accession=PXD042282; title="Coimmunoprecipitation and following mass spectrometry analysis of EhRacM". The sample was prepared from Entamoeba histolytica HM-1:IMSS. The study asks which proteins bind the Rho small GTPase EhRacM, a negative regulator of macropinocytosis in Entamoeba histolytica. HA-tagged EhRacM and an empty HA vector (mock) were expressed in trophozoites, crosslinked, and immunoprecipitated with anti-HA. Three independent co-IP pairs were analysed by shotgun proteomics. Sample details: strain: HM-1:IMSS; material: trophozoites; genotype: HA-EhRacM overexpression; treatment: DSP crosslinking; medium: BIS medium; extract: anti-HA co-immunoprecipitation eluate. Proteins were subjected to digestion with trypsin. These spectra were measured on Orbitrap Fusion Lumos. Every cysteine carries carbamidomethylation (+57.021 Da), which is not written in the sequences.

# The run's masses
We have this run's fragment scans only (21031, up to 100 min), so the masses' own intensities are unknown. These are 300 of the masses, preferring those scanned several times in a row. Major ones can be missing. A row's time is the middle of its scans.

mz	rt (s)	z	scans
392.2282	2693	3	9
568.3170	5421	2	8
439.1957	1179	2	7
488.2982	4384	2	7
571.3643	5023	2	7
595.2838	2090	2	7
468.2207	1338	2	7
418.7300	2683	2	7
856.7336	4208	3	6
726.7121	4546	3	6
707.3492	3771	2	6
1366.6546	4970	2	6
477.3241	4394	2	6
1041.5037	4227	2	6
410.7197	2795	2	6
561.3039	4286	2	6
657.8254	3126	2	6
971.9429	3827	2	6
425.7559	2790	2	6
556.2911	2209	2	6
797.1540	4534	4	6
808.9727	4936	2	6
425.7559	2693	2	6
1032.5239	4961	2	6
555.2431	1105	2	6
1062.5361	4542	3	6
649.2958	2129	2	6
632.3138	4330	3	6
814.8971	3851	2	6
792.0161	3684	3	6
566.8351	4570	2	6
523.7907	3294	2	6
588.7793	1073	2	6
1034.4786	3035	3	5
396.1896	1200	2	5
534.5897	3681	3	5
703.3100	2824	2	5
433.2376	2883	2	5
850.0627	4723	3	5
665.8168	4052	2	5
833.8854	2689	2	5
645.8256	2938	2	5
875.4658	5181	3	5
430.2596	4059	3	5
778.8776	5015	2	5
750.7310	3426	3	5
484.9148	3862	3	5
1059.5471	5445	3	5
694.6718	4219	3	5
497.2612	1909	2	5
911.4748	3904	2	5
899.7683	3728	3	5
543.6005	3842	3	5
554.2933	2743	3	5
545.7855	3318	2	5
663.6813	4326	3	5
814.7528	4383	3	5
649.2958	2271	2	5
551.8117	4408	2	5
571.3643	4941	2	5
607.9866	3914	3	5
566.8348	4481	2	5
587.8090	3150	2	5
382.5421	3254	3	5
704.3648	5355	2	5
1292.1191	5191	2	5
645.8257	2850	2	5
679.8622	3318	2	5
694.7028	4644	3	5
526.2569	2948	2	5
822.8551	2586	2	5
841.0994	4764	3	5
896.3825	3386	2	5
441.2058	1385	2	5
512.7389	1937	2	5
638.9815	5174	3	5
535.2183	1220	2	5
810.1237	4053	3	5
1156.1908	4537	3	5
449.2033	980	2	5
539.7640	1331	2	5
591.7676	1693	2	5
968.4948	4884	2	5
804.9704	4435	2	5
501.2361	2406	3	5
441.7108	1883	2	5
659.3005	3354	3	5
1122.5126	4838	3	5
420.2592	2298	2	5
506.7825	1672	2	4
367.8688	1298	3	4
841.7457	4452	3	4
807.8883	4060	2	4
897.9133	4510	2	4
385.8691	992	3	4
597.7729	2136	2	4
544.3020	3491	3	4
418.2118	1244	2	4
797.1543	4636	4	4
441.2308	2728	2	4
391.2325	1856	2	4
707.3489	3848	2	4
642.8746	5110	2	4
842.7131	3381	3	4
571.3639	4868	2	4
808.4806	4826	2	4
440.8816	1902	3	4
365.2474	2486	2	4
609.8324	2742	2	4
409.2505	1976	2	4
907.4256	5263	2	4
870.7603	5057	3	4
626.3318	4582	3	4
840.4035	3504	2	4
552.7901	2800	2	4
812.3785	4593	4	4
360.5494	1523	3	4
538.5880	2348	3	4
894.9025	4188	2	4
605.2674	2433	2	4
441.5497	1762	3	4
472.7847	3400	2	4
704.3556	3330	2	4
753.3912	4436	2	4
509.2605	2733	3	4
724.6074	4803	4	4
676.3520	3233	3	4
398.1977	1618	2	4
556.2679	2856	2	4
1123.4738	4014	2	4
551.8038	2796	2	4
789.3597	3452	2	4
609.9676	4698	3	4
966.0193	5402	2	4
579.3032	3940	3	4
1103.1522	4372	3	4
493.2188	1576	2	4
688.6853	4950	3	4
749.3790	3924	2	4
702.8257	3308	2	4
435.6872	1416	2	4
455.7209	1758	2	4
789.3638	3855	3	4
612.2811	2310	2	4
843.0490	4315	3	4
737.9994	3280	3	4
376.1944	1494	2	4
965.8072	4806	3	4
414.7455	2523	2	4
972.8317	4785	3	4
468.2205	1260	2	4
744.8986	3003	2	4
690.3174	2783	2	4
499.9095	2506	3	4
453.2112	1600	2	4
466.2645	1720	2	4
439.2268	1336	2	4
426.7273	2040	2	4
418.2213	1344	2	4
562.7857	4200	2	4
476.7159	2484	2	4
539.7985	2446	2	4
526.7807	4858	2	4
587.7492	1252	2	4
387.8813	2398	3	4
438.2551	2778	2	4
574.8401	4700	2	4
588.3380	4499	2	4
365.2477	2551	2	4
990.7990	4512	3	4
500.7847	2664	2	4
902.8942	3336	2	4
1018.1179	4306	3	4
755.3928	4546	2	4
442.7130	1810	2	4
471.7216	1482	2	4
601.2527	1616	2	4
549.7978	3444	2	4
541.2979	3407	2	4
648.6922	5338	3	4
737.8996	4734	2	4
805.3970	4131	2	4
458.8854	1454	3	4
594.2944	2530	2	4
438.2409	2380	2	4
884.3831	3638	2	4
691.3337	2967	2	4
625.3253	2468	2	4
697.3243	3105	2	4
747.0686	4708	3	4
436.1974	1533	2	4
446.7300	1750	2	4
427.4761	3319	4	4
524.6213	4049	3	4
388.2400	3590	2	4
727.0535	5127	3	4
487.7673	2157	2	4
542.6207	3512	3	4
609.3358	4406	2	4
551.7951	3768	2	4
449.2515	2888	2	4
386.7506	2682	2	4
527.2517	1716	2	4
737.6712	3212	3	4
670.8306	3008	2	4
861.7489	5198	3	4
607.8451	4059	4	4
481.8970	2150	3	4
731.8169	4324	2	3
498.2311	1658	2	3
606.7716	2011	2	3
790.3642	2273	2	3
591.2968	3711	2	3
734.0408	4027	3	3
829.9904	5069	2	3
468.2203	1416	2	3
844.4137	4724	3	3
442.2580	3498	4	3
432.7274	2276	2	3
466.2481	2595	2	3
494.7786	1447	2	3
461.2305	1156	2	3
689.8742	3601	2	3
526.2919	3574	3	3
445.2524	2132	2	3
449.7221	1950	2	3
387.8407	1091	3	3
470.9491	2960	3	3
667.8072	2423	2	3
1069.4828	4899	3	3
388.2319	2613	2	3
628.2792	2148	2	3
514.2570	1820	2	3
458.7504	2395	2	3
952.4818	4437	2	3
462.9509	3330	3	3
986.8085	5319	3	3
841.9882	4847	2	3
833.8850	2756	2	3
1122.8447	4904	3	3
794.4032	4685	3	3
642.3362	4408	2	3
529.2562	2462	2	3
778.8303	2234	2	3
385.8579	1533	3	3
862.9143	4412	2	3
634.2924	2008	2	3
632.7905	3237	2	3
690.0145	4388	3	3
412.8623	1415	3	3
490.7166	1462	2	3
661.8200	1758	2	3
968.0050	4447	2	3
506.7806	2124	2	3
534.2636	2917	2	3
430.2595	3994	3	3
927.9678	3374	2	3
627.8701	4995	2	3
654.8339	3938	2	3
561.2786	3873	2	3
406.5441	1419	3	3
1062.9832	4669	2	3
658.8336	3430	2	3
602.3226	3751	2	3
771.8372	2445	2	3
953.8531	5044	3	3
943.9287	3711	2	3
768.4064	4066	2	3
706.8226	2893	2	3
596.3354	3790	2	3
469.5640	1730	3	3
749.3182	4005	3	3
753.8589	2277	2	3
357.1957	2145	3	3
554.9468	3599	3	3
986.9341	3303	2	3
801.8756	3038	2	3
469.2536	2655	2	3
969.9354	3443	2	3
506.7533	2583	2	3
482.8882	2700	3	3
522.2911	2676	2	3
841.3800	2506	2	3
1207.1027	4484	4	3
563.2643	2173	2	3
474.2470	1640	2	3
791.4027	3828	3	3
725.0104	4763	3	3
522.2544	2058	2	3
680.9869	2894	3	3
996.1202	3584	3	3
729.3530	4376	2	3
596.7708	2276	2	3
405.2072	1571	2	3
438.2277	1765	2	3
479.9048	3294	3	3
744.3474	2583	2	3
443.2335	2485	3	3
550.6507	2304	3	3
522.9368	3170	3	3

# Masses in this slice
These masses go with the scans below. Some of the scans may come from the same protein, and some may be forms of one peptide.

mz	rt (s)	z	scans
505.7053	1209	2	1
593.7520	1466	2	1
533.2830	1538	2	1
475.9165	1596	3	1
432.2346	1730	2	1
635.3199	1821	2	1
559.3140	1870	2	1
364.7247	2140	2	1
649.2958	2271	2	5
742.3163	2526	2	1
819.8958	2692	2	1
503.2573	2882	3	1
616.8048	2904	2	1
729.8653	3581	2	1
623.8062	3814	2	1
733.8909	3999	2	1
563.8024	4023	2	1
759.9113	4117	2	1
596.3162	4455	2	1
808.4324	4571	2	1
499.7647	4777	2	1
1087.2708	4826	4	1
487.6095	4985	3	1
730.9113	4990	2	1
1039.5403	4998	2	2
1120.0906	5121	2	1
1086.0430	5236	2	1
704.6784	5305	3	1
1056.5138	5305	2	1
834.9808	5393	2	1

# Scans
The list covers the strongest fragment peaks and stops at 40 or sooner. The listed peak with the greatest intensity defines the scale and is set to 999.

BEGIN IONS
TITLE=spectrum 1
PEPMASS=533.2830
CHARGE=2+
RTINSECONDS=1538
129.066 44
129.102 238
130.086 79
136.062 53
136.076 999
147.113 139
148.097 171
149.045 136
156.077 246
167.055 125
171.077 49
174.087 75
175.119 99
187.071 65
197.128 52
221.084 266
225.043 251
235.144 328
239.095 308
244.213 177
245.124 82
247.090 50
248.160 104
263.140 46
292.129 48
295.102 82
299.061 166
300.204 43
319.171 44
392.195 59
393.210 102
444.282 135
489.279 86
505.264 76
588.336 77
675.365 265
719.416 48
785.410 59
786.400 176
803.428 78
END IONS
Best candidate: VYQSGSPVTK (prob. 99%)
Fragment assignments:
- 129.102: y1-H2O
- 130.086: y1-NH3
- 136.076: immonium Y
- 147.113: y1
- 197.128: int PV
- 235.144: a2
- 248.160: y2
- 263.140: b2
- 292.129: int YQ
- 393.210: y8-H2O²⁺
- 444.282: y4
- 588.336: y6
- 675.365: y7
- 785.410: y8-H2O
- 786.400: y8-NH3
- 803.428: y8

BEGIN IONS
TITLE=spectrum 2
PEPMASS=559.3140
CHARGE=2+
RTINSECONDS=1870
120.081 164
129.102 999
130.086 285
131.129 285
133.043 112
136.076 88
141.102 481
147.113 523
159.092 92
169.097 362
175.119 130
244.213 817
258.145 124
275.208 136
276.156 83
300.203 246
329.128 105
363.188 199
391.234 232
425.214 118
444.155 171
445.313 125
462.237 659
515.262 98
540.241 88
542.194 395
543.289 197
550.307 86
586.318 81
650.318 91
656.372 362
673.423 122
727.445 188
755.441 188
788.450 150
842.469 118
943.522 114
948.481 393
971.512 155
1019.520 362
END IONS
Best candidate: RGDTIIVSEK (prob. 99%)
Fragment assignments:
- 129.102: y1-H2O
- 130.086: y1-NH3
- 147.113: y1
- 258.145: y2-H2O
- 276.156: y2
- 363.188: y3
- 543.289: b5
- 550.307: precursor-H2O²⁺
- 656.372: b6
- 727.445: a7
- 755.441: b7
- 842.469: b8
- 943.522: a9
- 971.512: b9

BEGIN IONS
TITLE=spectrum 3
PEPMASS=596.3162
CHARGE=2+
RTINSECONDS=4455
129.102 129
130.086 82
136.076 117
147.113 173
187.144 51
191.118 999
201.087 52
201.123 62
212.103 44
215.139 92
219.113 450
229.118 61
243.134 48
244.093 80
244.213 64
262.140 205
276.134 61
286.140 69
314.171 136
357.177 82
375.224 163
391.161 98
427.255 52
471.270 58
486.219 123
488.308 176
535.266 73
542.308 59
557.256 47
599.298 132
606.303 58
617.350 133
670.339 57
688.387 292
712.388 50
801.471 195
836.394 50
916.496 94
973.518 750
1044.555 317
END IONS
Best candidate: FAGDLAELLDK (prob. 99%)
Fragment assignments:
- 129.102: y1-H2O
- 130.086: y1-NH3
- 147.113: y1
- 191.118: a2
- 201.087: int AE
- 201.123: int DL-CO
- 215.139: int EL-CO
- 219.113: b2
- 229.118: int DL
- 243.134: int EL
- 244.093: int AGD
- 262.140: y2
- 276.134: b3
- 286.140: int GDL
- 314.171: int LAE
- 357.177: int AGDL
- 375.224: y3
- 391.161: b4
- 427.255: int LAEL
- 488.308: y4
- 617.350: y5
- 688.387: y6
- 801.471: y7
- 916.496: y8
- 973.518: y9
- 1044.555: y10

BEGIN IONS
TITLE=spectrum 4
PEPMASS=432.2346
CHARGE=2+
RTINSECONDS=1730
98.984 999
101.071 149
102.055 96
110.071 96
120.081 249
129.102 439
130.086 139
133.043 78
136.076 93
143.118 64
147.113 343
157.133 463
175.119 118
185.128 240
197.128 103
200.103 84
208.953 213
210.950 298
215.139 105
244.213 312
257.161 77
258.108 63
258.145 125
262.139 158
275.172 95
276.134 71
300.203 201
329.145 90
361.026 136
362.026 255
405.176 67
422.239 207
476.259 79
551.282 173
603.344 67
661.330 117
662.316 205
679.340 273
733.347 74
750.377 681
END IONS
Best candidate: IAQEFQK (prob. 99%)
Fragment assignments:
- 101.071: immonium Q
- 102.055: immonium E
- 120.081: immonium F
- 129.102: y1-H2O
- 130.086: y1-NH3
- 147.113: y1
- 157.133: a2
- 185.128: b2
- 200.103: int AQ
- 257.161: y2-H2O
- 258.108: int QE
- 258.145: y2-NH3
- 275.172: y2
- 276.134: int FQ
- 329.145: int AQE
- 405.176: int QEF
- 422.239: y3
- 551.282: y4
- 661.330: y5-H2O
- 662.316: y5-NH3
- 679.340: y5
- 733.347: y6-NH3
- 750.377: y6

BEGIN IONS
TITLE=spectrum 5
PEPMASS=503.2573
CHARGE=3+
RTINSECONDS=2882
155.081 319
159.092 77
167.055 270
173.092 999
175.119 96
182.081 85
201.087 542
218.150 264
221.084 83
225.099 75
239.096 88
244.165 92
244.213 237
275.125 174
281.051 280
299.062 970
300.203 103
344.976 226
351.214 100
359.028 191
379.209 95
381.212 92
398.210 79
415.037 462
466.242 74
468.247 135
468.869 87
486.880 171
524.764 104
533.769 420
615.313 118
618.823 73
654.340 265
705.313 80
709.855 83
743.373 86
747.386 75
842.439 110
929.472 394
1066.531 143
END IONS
Best candidate: AEAGIHSVQFSYAK (prob. 99%)
Fragment assignments:
- 173.092: a2
- 201.087: b2
- 218.150: y2
- 225.099: int HS
- 379.209: int AGIH
- 381.212: y3
- 468.247: y4
- 524.764: y9-H2O²⁺
- 533.769: y9²⁺
- 615.313: y5
- 618.823: y11²⁺
- 654.340: y12²⁺
- 709.855: y13-H2O²⁺
- 743.373: y6
- 842.439: y7
- 929.472: y8
- 1066.531: y9

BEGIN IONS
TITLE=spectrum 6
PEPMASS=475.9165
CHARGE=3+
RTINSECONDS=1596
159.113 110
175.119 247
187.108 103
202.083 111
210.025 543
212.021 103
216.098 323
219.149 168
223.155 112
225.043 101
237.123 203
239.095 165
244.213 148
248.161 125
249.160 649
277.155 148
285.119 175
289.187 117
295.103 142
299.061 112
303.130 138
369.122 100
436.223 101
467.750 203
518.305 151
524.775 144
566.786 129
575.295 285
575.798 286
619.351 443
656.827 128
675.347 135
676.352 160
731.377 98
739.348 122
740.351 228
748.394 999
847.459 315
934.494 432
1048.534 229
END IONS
Best candidate: IYTNSVETTNKR (prob. 99%)
Fragment assignments:
- 159.113: int SV-CO
- 175.119: y1
- 187.108: int SV
- 202.083: int NS
- 216.098: int TN
- 249.160: a2
- 277.155: b2
- 285.119: int TNS-H2O
- 303.130: int TNS
- 467.750: y8²⁺
- 518.305: y4
- 524.775: y9²⁺
- 566.786: y10-NH3²⁺
- 575.295: y10²⁺
- 575.798: y10²⁺ isotope
- 619.351: y5
- 656.827: y11²⁺
- 748.394: y6
- 847.459: y7
- 934.494: y8
- 1048.534: y9

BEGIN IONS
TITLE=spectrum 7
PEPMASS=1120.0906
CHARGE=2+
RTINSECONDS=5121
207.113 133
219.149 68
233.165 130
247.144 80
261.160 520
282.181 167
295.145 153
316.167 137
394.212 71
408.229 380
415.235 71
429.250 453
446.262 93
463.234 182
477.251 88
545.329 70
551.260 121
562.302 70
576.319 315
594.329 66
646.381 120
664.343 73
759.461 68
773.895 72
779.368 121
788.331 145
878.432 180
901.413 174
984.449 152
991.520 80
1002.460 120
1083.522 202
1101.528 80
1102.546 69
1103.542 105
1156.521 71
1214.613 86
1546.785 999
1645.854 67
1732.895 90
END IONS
Best candidate: IFFVSVPETTTEEITVIADK (prob. 90%)
Fragment assignments:
- 219.149: int FV-CO
- 233.165: a2
- 247.144: int FV
- 261.160: b2
- 295.145: int FF
- 394.212: int FFV
- 408.229: b3
- 446.262: y4
- 545.329: y5
- 576.319: b5-H2O
- 594.329: b5
- 646.381: y6
- 759.461: y7
- 773.895: y14²⁺
- 1546.785: y14
- 1645.854: y15
- 1732.895: y16

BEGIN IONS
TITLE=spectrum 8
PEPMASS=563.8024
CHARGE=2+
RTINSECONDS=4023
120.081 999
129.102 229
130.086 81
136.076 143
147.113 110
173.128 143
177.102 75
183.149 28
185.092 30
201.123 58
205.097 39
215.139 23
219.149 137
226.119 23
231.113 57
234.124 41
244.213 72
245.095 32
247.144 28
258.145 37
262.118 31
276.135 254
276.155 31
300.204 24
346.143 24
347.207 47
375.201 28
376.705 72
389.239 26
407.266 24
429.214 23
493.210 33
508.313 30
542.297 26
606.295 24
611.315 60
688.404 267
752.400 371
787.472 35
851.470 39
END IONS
Best candidate: AGFVPM[+15.9949]TFLK (prob. 99%)
Fragment assignments:
- 120.081: immonium F
- 129.102: y1-H2O
- 130.086: y1-NH3
- 147.113: y1
- 177.102: int GF-CO
- 205.097: int GF
- 219.149: int FV-CO
- 245.095: int PM[+15.9949]
- 247.144: int FV
- 276.135: b3
- 346.143: int PM[+15.9949]T
- 347.207: a4
- 375.201: b4
- 376.705: y6²⁺
- 407.266: y3
- 493.210: int PM[+15.9949]TF
- 508.313: y4
- 606.295: int PM[+15.9949]TFL
- 688.404: y6-CH4SO
- 752.400: y6
- 787.472: y7-CH4SO
- 851.470: y7

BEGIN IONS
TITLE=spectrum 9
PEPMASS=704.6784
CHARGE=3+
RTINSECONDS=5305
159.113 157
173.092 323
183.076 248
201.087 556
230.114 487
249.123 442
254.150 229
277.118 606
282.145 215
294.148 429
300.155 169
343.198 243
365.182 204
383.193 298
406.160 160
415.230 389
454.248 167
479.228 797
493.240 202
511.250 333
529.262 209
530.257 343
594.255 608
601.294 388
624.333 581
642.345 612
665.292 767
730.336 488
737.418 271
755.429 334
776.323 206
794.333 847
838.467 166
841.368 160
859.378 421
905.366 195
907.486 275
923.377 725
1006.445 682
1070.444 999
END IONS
Best candidate: EAVTQLLTSVFEEADGQM[+15.9949]K (prob. 99%)
Fragment assignments:
- 173.092: a2
- 183.076: b2-H2O
- 201.087: b2
- 230.114: int TQ
- 277.118: y2-NH3
- 282.145: b3-H2O
- 294.148: y2
- 300.155: b3
- 343.198: int TQL
- 383.193: b4-H2O
- 406.160: int FEE
- 415.230: y4-CH4SO
- 479.228: y4
- 511.250: b5-H2O
- 529.262: b5
- 530.257: y5-CH4SO
- 594.255: y5
- 601.294: y6-CH4SO
- 624.333: b6-H2O
- 642.345: b6
- 665.292: y6
- 730.336: y7-CH4SO
- 737.418: b7-H2O
- 755.429: b7
- 776.323: y7-H2O
- 794.333: y7
- 838.467: b8-H2O
- 859.378: y8-CH4SO
- 905.366: y8-H2O
- 923.377: y8
- 1006.445: y9-CH4SO
- 1070.444: y9

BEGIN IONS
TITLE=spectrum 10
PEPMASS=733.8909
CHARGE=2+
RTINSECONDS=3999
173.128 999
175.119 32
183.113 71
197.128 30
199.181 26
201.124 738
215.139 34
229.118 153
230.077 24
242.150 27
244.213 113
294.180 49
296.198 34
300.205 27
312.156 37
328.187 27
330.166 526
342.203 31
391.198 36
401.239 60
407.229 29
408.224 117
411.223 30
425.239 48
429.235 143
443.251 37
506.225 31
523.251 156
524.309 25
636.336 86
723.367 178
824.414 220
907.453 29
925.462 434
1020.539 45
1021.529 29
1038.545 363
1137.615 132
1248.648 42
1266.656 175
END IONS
Best candidate: TVEVLTTSIDNFK (prob. 99%)
Fragment assignments:
- 173.128: a2
- 183.113: b2-H2O
- 197.128: int LT-H2O
- 201.124: b2
- 215.139: int LT
- 229.118: int VE
- 230.077: int DN
- 294.180: y2
- 312.156: b3-H2O
- 328.187: int VEV
- 330.166: b3
- 342.203: int EVL
- 391.198: y3-NH3
- 401.239: a4
- 408.224: y3
- 411.223: b4-H2O
- 429.235: b4
- 443.251: int EVLT
- 506.225: y4-NH3
- 523.251: y4
- 524.309: b5-H2O
- 636.336: y5
- 723.367: y6
- 824.414: y7
- 907.453: y8-H2O
- 925.462: y8
- 1020.539: y9-H2O
- 1021.529: y9-NH3
- 1038.545: y9
- 1137.615: y10
- 1248.648: y11-H2O
- 1266.656: y11

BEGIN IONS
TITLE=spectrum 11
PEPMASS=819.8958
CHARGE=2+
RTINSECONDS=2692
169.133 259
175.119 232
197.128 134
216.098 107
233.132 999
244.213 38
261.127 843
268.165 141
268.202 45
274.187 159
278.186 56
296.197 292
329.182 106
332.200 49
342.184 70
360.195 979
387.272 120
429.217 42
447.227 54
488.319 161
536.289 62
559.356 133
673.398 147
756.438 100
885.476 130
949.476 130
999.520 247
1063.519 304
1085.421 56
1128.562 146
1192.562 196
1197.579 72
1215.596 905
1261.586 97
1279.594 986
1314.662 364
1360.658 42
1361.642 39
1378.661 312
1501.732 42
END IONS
Best candidate: M[+15.9949]LVSENEM[+15.9949]NATIVR (prob. 99%)
Fragment assignments:
- 175.119: y1
- 197.128: b2-CH4SO
- 233.132: a2
- 261.127: b2
- 274.187: y2
- 296.197: b3-CH4SO
- 332.200: a3
- 342.184: b3-H2O
- 360.195: b3
- 387.272: y3
- 429.217: b4-H2O
- 447.227: b4
- 488.319: y4
- 559.356: y5
- 673.398: y6
- 756.438: y7-CH4SO
- 885.476: y8-CH4SO
- 949.476: y8
- 999.520: y9-CH4SO
- 1063.519: y9
- 1128.562: y10-CH4SO
- 1192.562: y10
- 1215.596: y11-CH4SO
- 1261.586: y11-H2O
- 1279.594: y11
- 1314.662: y12-CH4SO
- 1360.658: y12-H2O
- 1361.642: y12-NH3
- 1378.661: y12

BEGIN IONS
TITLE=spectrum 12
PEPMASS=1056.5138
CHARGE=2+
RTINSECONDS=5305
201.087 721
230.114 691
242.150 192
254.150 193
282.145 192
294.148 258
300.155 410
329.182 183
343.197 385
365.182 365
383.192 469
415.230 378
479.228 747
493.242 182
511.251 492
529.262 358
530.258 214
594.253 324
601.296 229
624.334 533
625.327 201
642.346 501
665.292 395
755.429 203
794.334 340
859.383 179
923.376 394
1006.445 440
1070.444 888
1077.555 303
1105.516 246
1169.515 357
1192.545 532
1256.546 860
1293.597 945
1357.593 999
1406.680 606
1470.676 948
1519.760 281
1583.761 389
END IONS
The same neutral mass as scan 9, in a different charge state and at about the same time. The peaks in common include that scan's b7, y2, y4, y5, y6, y7, y8 and y9.
Best candidate: EAVTQLLTSVFEEADGQM[+15.9949]K (prob. 99%)
Fragment assignments:
- 201.087: b2
- 230.114: int TQ
- 242.150: int QL
- 282.145: b3-H2O
- 294.148: y2
- 300.155: b3
- 329.182: int VTQ
- 343.197: int TQL
- 383.192: b4-H2O
- 415.230: y4-CH4SO
- 479.228: y4
- 511.251: b5-H2O
- 529.262: b5
- 530.258: y5-CH4SO
- 594.253: y5
- 601.296: y6-CH4SO
- 624.334: b6-H2O
- 642.346: b6
- 665.292: y6
- 755.429: b7
- 794.334: y7
- 859.383: y8-CH4SO
- 923.376: y8
- 1006.445: y9-CH4SO
- 1070.444: y9
- 1105.516: y10-CH4SO
- 1169.515: y10
- 1192.545: y11-CH4SO
- 1256.546: y11
- 1293.597: y12-CH4SO
- 1357.593: y12
- 1406.680: y13-CH4SO
- 1470.676: y13
- 1519.760: y14-CH4SO
- 1583.761: y14

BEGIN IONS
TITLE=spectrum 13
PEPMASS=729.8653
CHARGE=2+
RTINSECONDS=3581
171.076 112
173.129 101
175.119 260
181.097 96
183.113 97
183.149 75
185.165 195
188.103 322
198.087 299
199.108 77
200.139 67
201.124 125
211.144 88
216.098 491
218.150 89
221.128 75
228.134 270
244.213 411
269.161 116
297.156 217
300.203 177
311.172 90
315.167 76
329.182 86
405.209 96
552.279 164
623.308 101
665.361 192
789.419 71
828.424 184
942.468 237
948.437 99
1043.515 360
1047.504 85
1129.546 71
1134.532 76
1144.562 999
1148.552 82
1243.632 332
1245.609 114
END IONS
Best candidate: NTVTTNYLFTER (prob. 99%)
Fragment assignments:
- 173.129: int TV-CO
- 175.119: y1
- 183.113: int TV-H2O
- 188.103: a2
- 198.087: b2-H2O
- 201.124: int TV
- 216.098: b2
- 297.156: b3-H2O
- 315.167: b3
- 405.209: y3
- 552.279: y4
- 665.361: y5
- 828.424: y6
- 942.468: y7
- 1043.515: y8
- 1144.562: y9
- 1243.632: y10

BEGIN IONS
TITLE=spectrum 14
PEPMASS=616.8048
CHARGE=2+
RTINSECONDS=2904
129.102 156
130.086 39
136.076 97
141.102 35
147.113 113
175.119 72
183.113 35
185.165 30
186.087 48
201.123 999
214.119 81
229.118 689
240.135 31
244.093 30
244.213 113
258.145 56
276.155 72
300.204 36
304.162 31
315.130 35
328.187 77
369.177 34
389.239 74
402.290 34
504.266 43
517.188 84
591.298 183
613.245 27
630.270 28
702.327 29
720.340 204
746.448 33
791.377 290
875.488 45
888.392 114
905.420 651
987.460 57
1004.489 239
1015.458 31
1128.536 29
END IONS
Best candidate: DLVNAESDIEK (prob. 99%)
Fragment assignments:
- 129.102: y1-H2O
- 130.086: y1-NH3
- 147.113: y1
- 186.087: int NA
- 201.123: a2
- 214.119: int VN
- 229.118: b2
- 258.145: y2-H2O
- 276.155: y2
- 315.130: int NAE
- 328.187: b3
- 389.239: y3
- 504.266: y4
- 591.298: y5
- 702.327: y6-H2O
- 720.340: y6
- 791.377: y7
- 888.392: y8-NH3
- 905.420: y8
- 987.460: y9-NH3
- 1004.489: y9

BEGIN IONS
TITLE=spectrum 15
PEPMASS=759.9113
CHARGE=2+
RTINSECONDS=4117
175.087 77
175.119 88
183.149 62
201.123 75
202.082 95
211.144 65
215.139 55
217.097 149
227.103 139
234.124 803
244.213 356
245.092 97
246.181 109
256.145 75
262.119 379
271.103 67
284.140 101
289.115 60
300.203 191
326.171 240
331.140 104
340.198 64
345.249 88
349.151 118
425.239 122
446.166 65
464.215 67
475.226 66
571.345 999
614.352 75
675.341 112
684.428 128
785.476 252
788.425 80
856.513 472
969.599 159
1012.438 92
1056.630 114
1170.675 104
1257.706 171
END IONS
Best candidate: NFSNSLATIPEVVK (prob. 99%)
Fragment assignments:
- 183.149: int IP-CO
- 201.123: int SL
- 202.082: int SN
- 211.144: int IP
- 215.139: int TI
- 227.103: int PE
- 234.124: a2
- 245.092: b2-NH3
- 246.181: y2
- 262.119: b2
- 271.103: int SNS-H2O
- 289.115: int SNS
- 326.171: int PEV
- 331.140: b3-H2O
- 345.249: y3
- 349.151: b3
- 425.239: int PEVV
- 446.166: b4-NH3
- 571.345: y5
- 684.428: y6
- 785.476: y7
- 856.513: y8
- 969.599: y9
- 1056.630: y10
- 1170.675: y11
- 1257.706: y12

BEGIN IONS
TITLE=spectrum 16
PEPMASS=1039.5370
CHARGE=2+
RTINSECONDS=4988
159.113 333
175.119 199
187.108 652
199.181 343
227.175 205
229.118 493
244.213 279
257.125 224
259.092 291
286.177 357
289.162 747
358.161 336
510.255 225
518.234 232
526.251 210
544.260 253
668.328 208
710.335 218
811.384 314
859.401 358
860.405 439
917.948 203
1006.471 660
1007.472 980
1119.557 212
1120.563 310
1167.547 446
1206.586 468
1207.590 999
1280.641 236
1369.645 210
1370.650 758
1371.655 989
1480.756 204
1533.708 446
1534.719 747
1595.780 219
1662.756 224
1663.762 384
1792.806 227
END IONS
Best candidate: IIQQDSLINELTAETFDK (prob. 90%)
Fragment assignments:
- 199.181: a2
- 227.175: b2
- 510.255: y4
- 668.328: b6-NH3
- 710.335: y6
- 811.384: y7
- 1167.547: y10
- 1280.641: y11
- 1480.756: y13
- 1595.780: y14
Likely co-fragmented peptide: SVVEEYYSIFNNLNDNR, charge 2, m/z 1038.49; its peaks: y1 175.119, b2 187.108, b3 286.177, y2 289.162, y4 518.234, b5 544.260, y7 859.401, y8 1006.471, y9 1119.557, y10 1206.586, y11 1369.645

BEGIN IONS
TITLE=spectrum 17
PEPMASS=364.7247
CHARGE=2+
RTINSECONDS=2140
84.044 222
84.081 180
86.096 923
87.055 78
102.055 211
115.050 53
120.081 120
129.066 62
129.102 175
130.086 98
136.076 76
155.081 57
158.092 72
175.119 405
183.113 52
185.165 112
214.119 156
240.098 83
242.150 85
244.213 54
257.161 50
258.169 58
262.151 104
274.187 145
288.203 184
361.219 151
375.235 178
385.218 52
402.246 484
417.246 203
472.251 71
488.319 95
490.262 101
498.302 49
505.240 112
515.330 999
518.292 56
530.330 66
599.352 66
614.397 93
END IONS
Best candidate: GGVLQVR (prob. 98%)
Fragment assignments:
- 84.044: immonium Q-NH3
- 86.096: immonium L/I
- 87.055: a2
- 115.050: b2
- 158.092: y1-NH3
- 175.119: y1
- 214.119: b3
- 242.150: int LQ
- 257.161: y2-NH3
- 258.169: y4²⁺
- 274.187: y2
- 385.218: y3-NH3
- 402.246: y3
- 498.302: y4-NH3
- 515.330: y4
- 614.397: y5

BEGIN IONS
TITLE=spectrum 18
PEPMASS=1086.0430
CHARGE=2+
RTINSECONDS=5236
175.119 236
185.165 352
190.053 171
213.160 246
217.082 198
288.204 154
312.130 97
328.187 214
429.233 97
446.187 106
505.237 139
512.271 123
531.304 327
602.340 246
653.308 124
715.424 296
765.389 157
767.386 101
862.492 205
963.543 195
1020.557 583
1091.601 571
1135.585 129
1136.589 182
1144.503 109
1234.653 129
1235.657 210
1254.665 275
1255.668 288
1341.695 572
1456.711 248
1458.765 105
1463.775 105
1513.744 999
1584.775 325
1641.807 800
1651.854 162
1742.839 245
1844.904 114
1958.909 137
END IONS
Best candidate: IVDTTGAGDSYAGTFLAGWLR (prob. 99%)
Fragment assignments:
- 175.119: y1
- 185.165: a2
- 213.160: b2
- 217.082: int DT
- 288.204: y2
- 328.187: b3
- 429.233: b4
- 512.271: b5-H2O
- 531.304: y4
- 602.340: y5
- 715.424: y6
- 862.492: y7
- 963.543: y8
- 1020.557: y9
- 1091.601: y10
- 1254.665: y11
- 1255.668: y11 isotope
- 1341.695: y12
- 1456.711: y13
- 1513.744: y14
- 1584.775: y15
- 1641.807: y16
- 1742.839: y17
- 1958.909: y19

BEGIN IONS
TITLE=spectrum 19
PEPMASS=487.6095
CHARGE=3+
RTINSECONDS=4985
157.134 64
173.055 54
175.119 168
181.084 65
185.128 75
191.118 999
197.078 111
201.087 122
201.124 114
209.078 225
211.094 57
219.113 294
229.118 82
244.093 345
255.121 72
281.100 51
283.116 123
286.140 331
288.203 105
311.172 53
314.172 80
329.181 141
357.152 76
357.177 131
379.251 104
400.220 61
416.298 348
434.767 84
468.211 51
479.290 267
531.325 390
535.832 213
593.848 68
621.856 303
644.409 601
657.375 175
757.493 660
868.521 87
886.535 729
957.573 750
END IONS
Compared with scan 3, the neutral mass is about 269.19 Da heavier. The peaks in common include that scan's b2. Shifted by that mass: that scan's y1 to 416.298 (y3 here), y2 to 531.325 (y4 here), y3 to 644.409 (y5 here), y4 to 757.493 (y6 here), y5 to 886.535 (y7 here).
Best candidate: FAGDLAELLDKLR (prob. 99%)
Fragment assignments:
- 157.134: int LA-CO
- 173.055: int GD
- 175.119: y1
- 185.128: int LA
- 191.118: a2
- 201.087: int AE
- 201.124: int DL-CO
- 219.113: b2
- 229.118: int DL
- 244.093: int AGD
- 286.140: int GDL
- 288.203: y2
- 314.172: int LAE
- 357.177: int AGDL
- 379.251: y6²⁺
- 416.298: y3
- 434.767: y7-H2O²⁺
- 479.290: y8²⁺
- 531.325: y4
- 535.832: y9²⁺
- 621.856: y11²⁺
- 644.409: y5
- 657.375: y12²⁺
- 757.493: y6
- 868.521: y7-H2O
- 886.535: y7
- 957.573: y8

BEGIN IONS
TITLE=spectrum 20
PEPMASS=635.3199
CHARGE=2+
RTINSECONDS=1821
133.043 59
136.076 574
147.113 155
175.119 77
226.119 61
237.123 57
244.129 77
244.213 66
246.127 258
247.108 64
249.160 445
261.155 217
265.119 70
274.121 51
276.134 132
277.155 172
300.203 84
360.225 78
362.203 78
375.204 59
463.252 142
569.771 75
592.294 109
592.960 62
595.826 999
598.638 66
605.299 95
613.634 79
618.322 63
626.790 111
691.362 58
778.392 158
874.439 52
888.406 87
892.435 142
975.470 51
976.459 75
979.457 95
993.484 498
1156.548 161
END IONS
Against scan 6, the neutral mass is about 156.10 Da lighter. Recurring here: that scan's b2. Shifted by that mass: scan 6's y4 to 362.203 (y3 here), y5 to 463.252 (y4 here), y6 to 592.294 (y5 here), y7 to 691.362 (y6 here), y8 to 778.392 (y7 here).
Best candidate: IYTNSVETTNK (prob. 99%)
Fragment assignments:
- 136.076: immonium Y
- 147.113: y1
- 237.123: int YT-CO
- 244.129: y2-NH3
- 247.108: int YT-H2O
- 249.160: a2
- 261.155: y2
- 265.119: int YT
- 277.155: b2
- 362.203: y3
- 463.252: y4
- 569.771: y10-H2O²⁺
- 592.294: y5
- 691.362: y6
- 778.392: y7
- 892.435: y8
- 975.470: y9-H2O
- 976.459: y9-NH3
- 993.484: y9
- 1156.548: y10

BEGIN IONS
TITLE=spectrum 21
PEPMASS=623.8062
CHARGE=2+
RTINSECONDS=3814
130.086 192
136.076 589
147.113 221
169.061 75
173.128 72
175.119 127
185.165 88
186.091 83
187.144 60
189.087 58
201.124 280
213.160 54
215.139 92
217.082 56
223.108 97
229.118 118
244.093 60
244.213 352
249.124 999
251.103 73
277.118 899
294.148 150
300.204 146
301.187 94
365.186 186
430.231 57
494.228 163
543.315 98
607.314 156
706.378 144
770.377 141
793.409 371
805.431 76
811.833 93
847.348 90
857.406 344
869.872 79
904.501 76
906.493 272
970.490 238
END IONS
Best candidate: FEISYLEAM[+15.9949]K (prob. 99%)
Fragment assignments:
- 130.086: y1-NH3
- 136.076: immonium Y
- 147.113: y1
- 173.128: int IS-CO
- 201.124: int IS
- 223.108: int SY-CO
- 249.124: a2
- 251.103: int SY
- 277.118: b2
- 294.148: y2
- 301.187: y3-CH4SO
- 365.186: y3
- 430.231: y4-CH4SO
- 494.228: y4
- 543.315: y5-CH4SO
- 607.314: y5
- 706.378: y6-CH4SO
- 770.377: y6
- 793.409: y7-CH4SO
- 857.406: y7
- 906.493: y8-CH4SO
- 970.490: y8

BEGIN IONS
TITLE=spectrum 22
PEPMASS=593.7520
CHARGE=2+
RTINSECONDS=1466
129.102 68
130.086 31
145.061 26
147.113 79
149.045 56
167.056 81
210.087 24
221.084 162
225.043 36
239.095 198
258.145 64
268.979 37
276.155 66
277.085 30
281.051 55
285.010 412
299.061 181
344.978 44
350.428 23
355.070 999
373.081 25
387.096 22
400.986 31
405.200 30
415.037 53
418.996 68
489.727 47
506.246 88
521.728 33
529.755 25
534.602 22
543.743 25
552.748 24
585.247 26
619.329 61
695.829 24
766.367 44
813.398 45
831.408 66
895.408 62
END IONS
Best candidate: GSM[+15.9949]EM[+15.9949]ITEEK (prob. 99%)
Fragment assignments:
- 129.102: y1-H2O
- 130.086: y1-NH3
- 145.061: b2
- 147.113: y1
- 258.145: y2-H2O
- 276.155: y2
- 405.200: y3
- 489.727: y8-CH4SO²⁺
- 506.246: y4
- 521.728: y8²⁺
- 619.329: y5
- 766.367: y6
- 831.408: y7-CH4SO
- 895.408: y7

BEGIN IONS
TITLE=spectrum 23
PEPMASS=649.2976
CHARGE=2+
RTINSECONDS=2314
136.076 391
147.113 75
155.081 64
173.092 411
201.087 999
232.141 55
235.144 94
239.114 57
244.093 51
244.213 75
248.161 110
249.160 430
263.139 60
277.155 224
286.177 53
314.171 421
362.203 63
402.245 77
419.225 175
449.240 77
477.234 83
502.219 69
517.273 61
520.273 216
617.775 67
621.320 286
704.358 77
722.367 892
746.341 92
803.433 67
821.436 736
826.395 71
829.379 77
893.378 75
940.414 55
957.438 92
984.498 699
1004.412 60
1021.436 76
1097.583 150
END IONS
Best candidate: YIQM[+15.9949]NDDGIGR (prob. 90%)
Fragment assignments:
- 136.076: immonium Y
- 232.141: y2
- 249.160: a2
- 277.155: b2
- 402.245: y4
- 502.219: y9-H2O²⁺
- 517.273: y5
- 746.341: y7
- 829.379: y8-CH4SO
- 893.378: y8
- 957.438: y9-CH4SO
- 1004.412: y9-NH3
- 1021.436: y9
Likely co-fragmented peptide: AEIYVTTTGNTK, charge 2, m/z 649.34; its peaks: y1 147.113, b2 201.087, y2 248.161, b3 314.171, y3 362.203, y4 419.225, b4 477.234, y5 520.273, y6 621.320, y7 722.367, y8 821.436, y9 984.498, y10 1097.583

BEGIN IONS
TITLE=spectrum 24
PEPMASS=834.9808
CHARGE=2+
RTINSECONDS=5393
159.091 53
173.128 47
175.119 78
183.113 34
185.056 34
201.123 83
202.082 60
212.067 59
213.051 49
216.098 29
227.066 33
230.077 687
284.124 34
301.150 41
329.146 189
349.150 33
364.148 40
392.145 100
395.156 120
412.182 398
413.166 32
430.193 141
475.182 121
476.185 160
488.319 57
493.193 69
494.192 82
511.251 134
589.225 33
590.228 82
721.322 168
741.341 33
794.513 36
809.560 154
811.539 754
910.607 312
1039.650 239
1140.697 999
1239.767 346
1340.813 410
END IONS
Best candidate: DNVTVTEVPLLSLLR (prob. 99%)
Fragment assignments:
- 173.128: int VT-CO
- 175.119: y1
- 183.113: int VT-H2O
- 201.123: int VT
- 202.082: a2
- 212.067: b2-H2O
- 213.051: b2-NH3
- 230.077: b2
- 301.150: a3
- 329.146: b3
- 412.182: b4-H2O
- 413.166: b4-NH3
- 430.193: b4
- 488.319: y4
- 511.251: b5-H2O
- 741.341: b7-H2O
- 794.513: y7-NH3
- 811.539: y7
- 910.607: y8
- 1039.650: y9
- 1140.697: y10
- 1239.767: y11
- 1340.813: y12

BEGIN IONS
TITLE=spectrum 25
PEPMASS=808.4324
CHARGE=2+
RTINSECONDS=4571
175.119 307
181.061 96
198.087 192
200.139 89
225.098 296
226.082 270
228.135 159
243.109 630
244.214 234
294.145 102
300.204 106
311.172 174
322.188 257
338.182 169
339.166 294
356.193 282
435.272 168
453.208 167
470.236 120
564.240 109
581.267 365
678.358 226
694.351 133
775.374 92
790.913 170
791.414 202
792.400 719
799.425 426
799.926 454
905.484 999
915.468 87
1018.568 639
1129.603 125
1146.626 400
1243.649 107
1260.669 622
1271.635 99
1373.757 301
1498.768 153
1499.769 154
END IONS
Best candidate: QNLNQLLNNEIFR (prob. 99%)
Fragment assignments:
- 175.119: y1
- 200.139: int NL-CO
- 225.098: b2-H2O
- 226.082: b2-NH3
- 228.135: int NL
- 243.109: b2
- 322.188: y2
- 338.182: b3-H2O
- 339.166: b3-NH3
- 356.193: b3
- 435.272: y3
- 453.208: b4-NH3
- 470.236: b4
- 581.267: b5-NH3
- 678.358: y5
- 694.351: b6-NH3
- 775.374: y6-NH3
- 792.400: y6
- 799.425: precursor-H2O²⁺
- 799.926: precursor-NH3²⁺
- 905.484: y7
- 1018.568: y8
- 1129.603: y9-NH3
- 1146.626: y9
- 1243.649: y10-NH3
- 1260.669: y10
- 1373.757: y11

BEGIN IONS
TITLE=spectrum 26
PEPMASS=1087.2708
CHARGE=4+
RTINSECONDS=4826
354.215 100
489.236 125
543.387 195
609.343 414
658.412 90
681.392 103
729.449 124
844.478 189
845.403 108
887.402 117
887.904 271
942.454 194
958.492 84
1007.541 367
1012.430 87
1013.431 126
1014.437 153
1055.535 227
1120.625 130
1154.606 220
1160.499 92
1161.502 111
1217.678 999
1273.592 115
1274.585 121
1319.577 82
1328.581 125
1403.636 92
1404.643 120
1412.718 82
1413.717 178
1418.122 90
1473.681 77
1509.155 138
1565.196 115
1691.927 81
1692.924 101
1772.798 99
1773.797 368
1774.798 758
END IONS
Best candidate: ASSIDPQKDIVTFCDSNNTYCHTPTYLPLYDADGLIIK (prob. 90%)
Fragment assignments:
- 354.215: int PQK
- 489.236: int PLYD
- 543.387: y5
- 609.343: y11²⁺
- 658.412: y6
- 681.392: int PQKDIV
- 729.449: y7
- 844.478: y8
- 942.454: b9
- 1007.541: y9
- 1055.535: b10
- 1120.625: y10
- 1154.606: b11
- 1217.678: y11
- 1418.122: b25-H2O²⁺
- 1565.196: b27²⁺
- 1691.927: y15
- 1692.924: y15 isotope

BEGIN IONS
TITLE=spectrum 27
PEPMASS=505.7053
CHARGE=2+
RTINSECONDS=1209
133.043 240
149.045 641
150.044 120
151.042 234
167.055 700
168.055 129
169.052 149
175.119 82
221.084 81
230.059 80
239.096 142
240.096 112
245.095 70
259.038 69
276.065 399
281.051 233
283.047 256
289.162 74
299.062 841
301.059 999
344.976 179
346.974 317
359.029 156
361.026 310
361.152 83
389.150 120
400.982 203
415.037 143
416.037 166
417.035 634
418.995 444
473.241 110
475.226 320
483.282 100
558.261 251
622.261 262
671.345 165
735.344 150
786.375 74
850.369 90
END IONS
Best candidate: CDIM[+15.9949]GENR (prob. 99%)
Fragment assignments:
- 133.043: a1
- 175.119: y1
- 276.065: b2
- 289.162: y2
- 361.152: a3
- 389.150: b3
- 475.226: y4
- 558.261: y5-CH4SO
- 622.261: y5
- 671.345: y6-CH4SO
- 735.344: y6
- 786.375: y7-CH4SO
- 850.369: y7

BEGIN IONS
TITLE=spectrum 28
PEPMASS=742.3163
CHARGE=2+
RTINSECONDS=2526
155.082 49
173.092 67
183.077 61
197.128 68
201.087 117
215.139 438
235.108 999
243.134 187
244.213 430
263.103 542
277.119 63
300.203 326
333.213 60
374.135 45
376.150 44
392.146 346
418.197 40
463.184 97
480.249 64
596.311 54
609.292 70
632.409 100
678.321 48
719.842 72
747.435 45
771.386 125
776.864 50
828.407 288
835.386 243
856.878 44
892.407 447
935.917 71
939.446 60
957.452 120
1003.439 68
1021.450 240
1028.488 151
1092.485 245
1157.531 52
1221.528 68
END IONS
Best candidate: DFEAEGPEEM[+15.9949]SVK (prob. 99%)
Fragment assignments:
- 155.082: int GP
- 173.092: int EA-CO
- 183.077: int EA-H2O
- 201.087: int EA
- 235.108: a2
- 263.103: b2
- 277.119: int FE
- 333.213: y3
- 374.135: b3-H2O
- 392.146: b3
- 418.197: y7²⁺
- 463.184: b4
- 480.249: y4
- 609.292: y5
- 771.386: y7-CH4SO
- 828.407: y8-CH4SO
- 835.386: y7
- 892.407: y8
- 957.452: y9-CH4SO
- 1003.439: y9-H2O
- 1021.450: y9
- 1028.488: y10-CH4SO
- 1092.485: y10
- 1157.531: y11-CH4SO
- 1221.528: y11

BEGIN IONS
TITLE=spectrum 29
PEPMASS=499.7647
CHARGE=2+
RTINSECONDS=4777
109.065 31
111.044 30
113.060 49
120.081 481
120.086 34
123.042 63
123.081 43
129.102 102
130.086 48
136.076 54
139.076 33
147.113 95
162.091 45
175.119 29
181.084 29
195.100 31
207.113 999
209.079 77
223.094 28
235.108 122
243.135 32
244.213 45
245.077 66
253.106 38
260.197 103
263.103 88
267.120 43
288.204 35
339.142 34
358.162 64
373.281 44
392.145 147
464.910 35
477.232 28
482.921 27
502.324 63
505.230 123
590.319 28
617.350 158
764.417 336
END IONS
Best candidate: SFFDELLK (prob. 99%)
Fragment assignments:
- 120.081: immonium F
- 129.102: y1-H2O
- 130.086: y1-NH3
- 147.113: y1
- 207.113: a2
- 235.108: b2
- 243.135: int EL
- 245.077: int DE
- 260.197: y2
- 263.103: int FD
- 358.162: int DEL
- 373.281: y3
- 392.145: int FDE
- 502.324: y4
- 505.230: int FDEL
- 617.350: y5
- 764.417: y6

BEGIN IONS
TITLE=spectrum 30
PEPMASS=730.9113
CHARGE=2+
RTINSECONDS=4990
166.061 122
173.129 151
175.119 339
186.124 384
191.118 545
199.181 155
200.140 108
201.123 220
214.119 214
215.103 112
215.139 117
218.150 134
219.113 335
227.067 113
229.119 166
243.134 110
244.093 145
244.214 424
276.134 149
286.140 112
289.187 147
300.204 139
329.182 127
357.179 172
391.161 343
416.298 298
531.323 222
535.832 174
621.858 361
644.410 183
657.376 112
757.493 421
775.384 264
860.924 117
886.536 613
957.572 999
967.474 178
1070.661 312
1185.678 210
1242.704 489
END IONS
The same neutral mass as scan 19, at another charge and at about the same time. Shared peaks include that scan's y4, y5, y6, y7, y8, y9²⁺, y11²⁺ and y12²⁺.
Best candidate: FAGDLAELLDKLR (prob. 99%)
Fragment assignments:
- 175.119: y1
- 191.118: a2
- 201.123: int DL-CO
- 215.139: int EL-CO
- 219.113: b2
- 229.119: int DL
- 243.134: int EL
- 244.093: int AGD
- 276.134: b3
- 286.140: int GDL
- 357.179: int AGDL
- 391.161: b4
- 416.298: y3
- 531.323: y4
- 535.832: y9²⁺
- 621.858: y11²⁺
- 644.410: y5
- 657.376: y12²⁺
- 757.493: y6
- 886.536: y7
- 957.572: y8
- 1070.661: y9
- 1185.678: y10
- 1242.704: y11

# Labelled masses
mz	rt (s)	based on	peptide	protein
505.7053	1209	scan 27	CDIM[+15.9949]GENR	40S ribosomal protein S28, putative (C4LZQ8)
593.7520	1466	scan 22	GSM[+15.9949]EM[+15.9949]ITEEK	Kinase, PfkB family (C4MAP6)
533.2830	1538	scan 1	VYQSGSPVTK	Uncharacterized protein (C4M6U2)
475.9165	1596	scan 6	IYTNSVETTNKR	Variant sh3 domain containing protein (C4LUB6)
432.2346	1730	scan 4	IAQEFQK	Variant sh3 domain containing protein (C4LUB6)
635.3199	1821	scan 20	IYTNSVETTNK	Variant sh3 domain containing protein (C4LUB6)
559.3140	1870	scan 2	RGDTIIVSEK	Variant sh3 domain containing protein (C4LUB6)
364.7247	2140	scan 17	GGVLQVR	40S ribosomal protein S28, putative (C4LZQ8)
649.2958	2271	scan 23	YIQM[+15.9949]NDDGIGR	Putative peroxiredoxin (P19476)
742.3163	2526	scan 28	DFEAEGPEEM[+15.9949]SVK	Variant sh3 domain containing protein (C4LUB6)
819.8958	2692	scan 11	M[+15.9949]LVSENEM[+15.9949]NATIVR	Uncharacterized protein (C4LYV8)
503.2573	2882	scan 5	AEAGIHSVQFSYAK	Uncharacterized protein (C4LYV8)
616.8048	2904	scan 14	DLVNAESDIEK	Variant sh3 domain containing protein (C4LUB6)
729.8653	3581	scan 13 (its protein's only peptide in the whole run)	NTVTTNYLFTER	mRNA capping enzyme adenylation domain-containing protein (C4LXZ1) (rests on one peptide)
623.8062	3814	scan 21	FEISYLEAM[+15.9949]K	Variant sh3 domain containing protein (C4LUB6)
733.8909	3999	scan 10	TVEVLTTSIDNFK	Variant sh3 domain containing protein (C4LUB6)
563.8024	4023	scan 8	AGFVPM[+15.9949]TFLK	Variant sh3 domain containing protein (C4LUB6)
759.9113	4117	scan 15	NFSNSLATIPEVVK	Variant sh3 domain containing protein (C4LUB6)
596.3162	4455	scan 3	FAGDLAELLDK	Variant sh3 domain containing protein (C4LUB6)
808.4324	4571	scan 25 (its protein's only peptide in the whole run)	QNLNQLLNNEIFR	Ubiquitin-like domain-containing protein (C4M4Y3) (rests on one peptide)
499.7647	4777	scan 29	SFFDELLK	Kinase, PfkB family (C4MAP6)
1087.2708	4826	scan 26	ASSIDPQKDIVTFCDSNNTYCHTPTYLPLYDADGLIIK	Variant sh3 domain containing protein (C4LUB6)
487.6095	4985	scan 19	FAGDLAELLDKLR	Variant sh3 domain containing protein (C4LUB6)
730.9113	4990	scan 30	FAGDLAELLDKLR	Variant sh3 domain containing protein (C4LUB6)
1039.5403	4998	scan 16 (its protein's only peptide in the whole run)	IIQQDSLINELTAETFDK	Thioredoxin, putative (C4LTD8) (rests on one peptide)
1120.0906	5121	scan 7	IFFVSVPETTTEEITVIADK	Uncharacterized protein (C4LYV8)
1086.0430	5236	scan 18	IVDTTGAGDSYAGTFLAGWLR	Kinase, PfkB family (C4MAP6)
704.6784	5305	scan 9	EAVTQLLTSVFEEADGQM[+15.9949]K	Variant sh3 domain containing protein (C4LUB6)
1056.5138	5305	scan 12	EAVTQLLTSVFEEADGQM[+15.9949]K	Variant sh3 domain containing protein (C4LUB6)
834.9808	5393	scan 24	DNVTVTEVPLLSLLR	Uncharacterized protein (C4M6U2)

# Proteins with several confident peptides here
- Scans 1 and 24: 2 peptides of Uncharacterized protein (EHI_054170, C4M6U2). These scans cover residues 89-98 and 401-415 of its 555 residues.
- Scans 2, 3, 4, 6, 8, 9, 10, 12, 14, 15, 19, 20, 21, 26, 28 and 30: 14 peptides of Variant sh3 domain containing protein (EHI_110690, C4LUB6). These scans cover residues 24-36, 49-55, 68-99, 143-153, 184-195, 214-223, 228-241, 251-288, 316-338 and 354-363 of its 366 residues.
- Scans 5, 7 and 11: 3 peptides of Uncharacterized protein (EHI_010710, C4LYV8). These scans cover residues 102-135 and 192-205 of its 423 residues.
- Scans 17 and 27: 2 peptides of 40S ribosomal protein S28, putative (EHI_038860, C4LZQ8). These scans cover residues 26-40 of its 69 residues.
- Scans 18, 22 and 29: 3 peptides of Kinase, PfkB family (EHI_157120, C4MAP6). These scans cover residues 31-40, 193-200 and 264-284 of its 327 residues.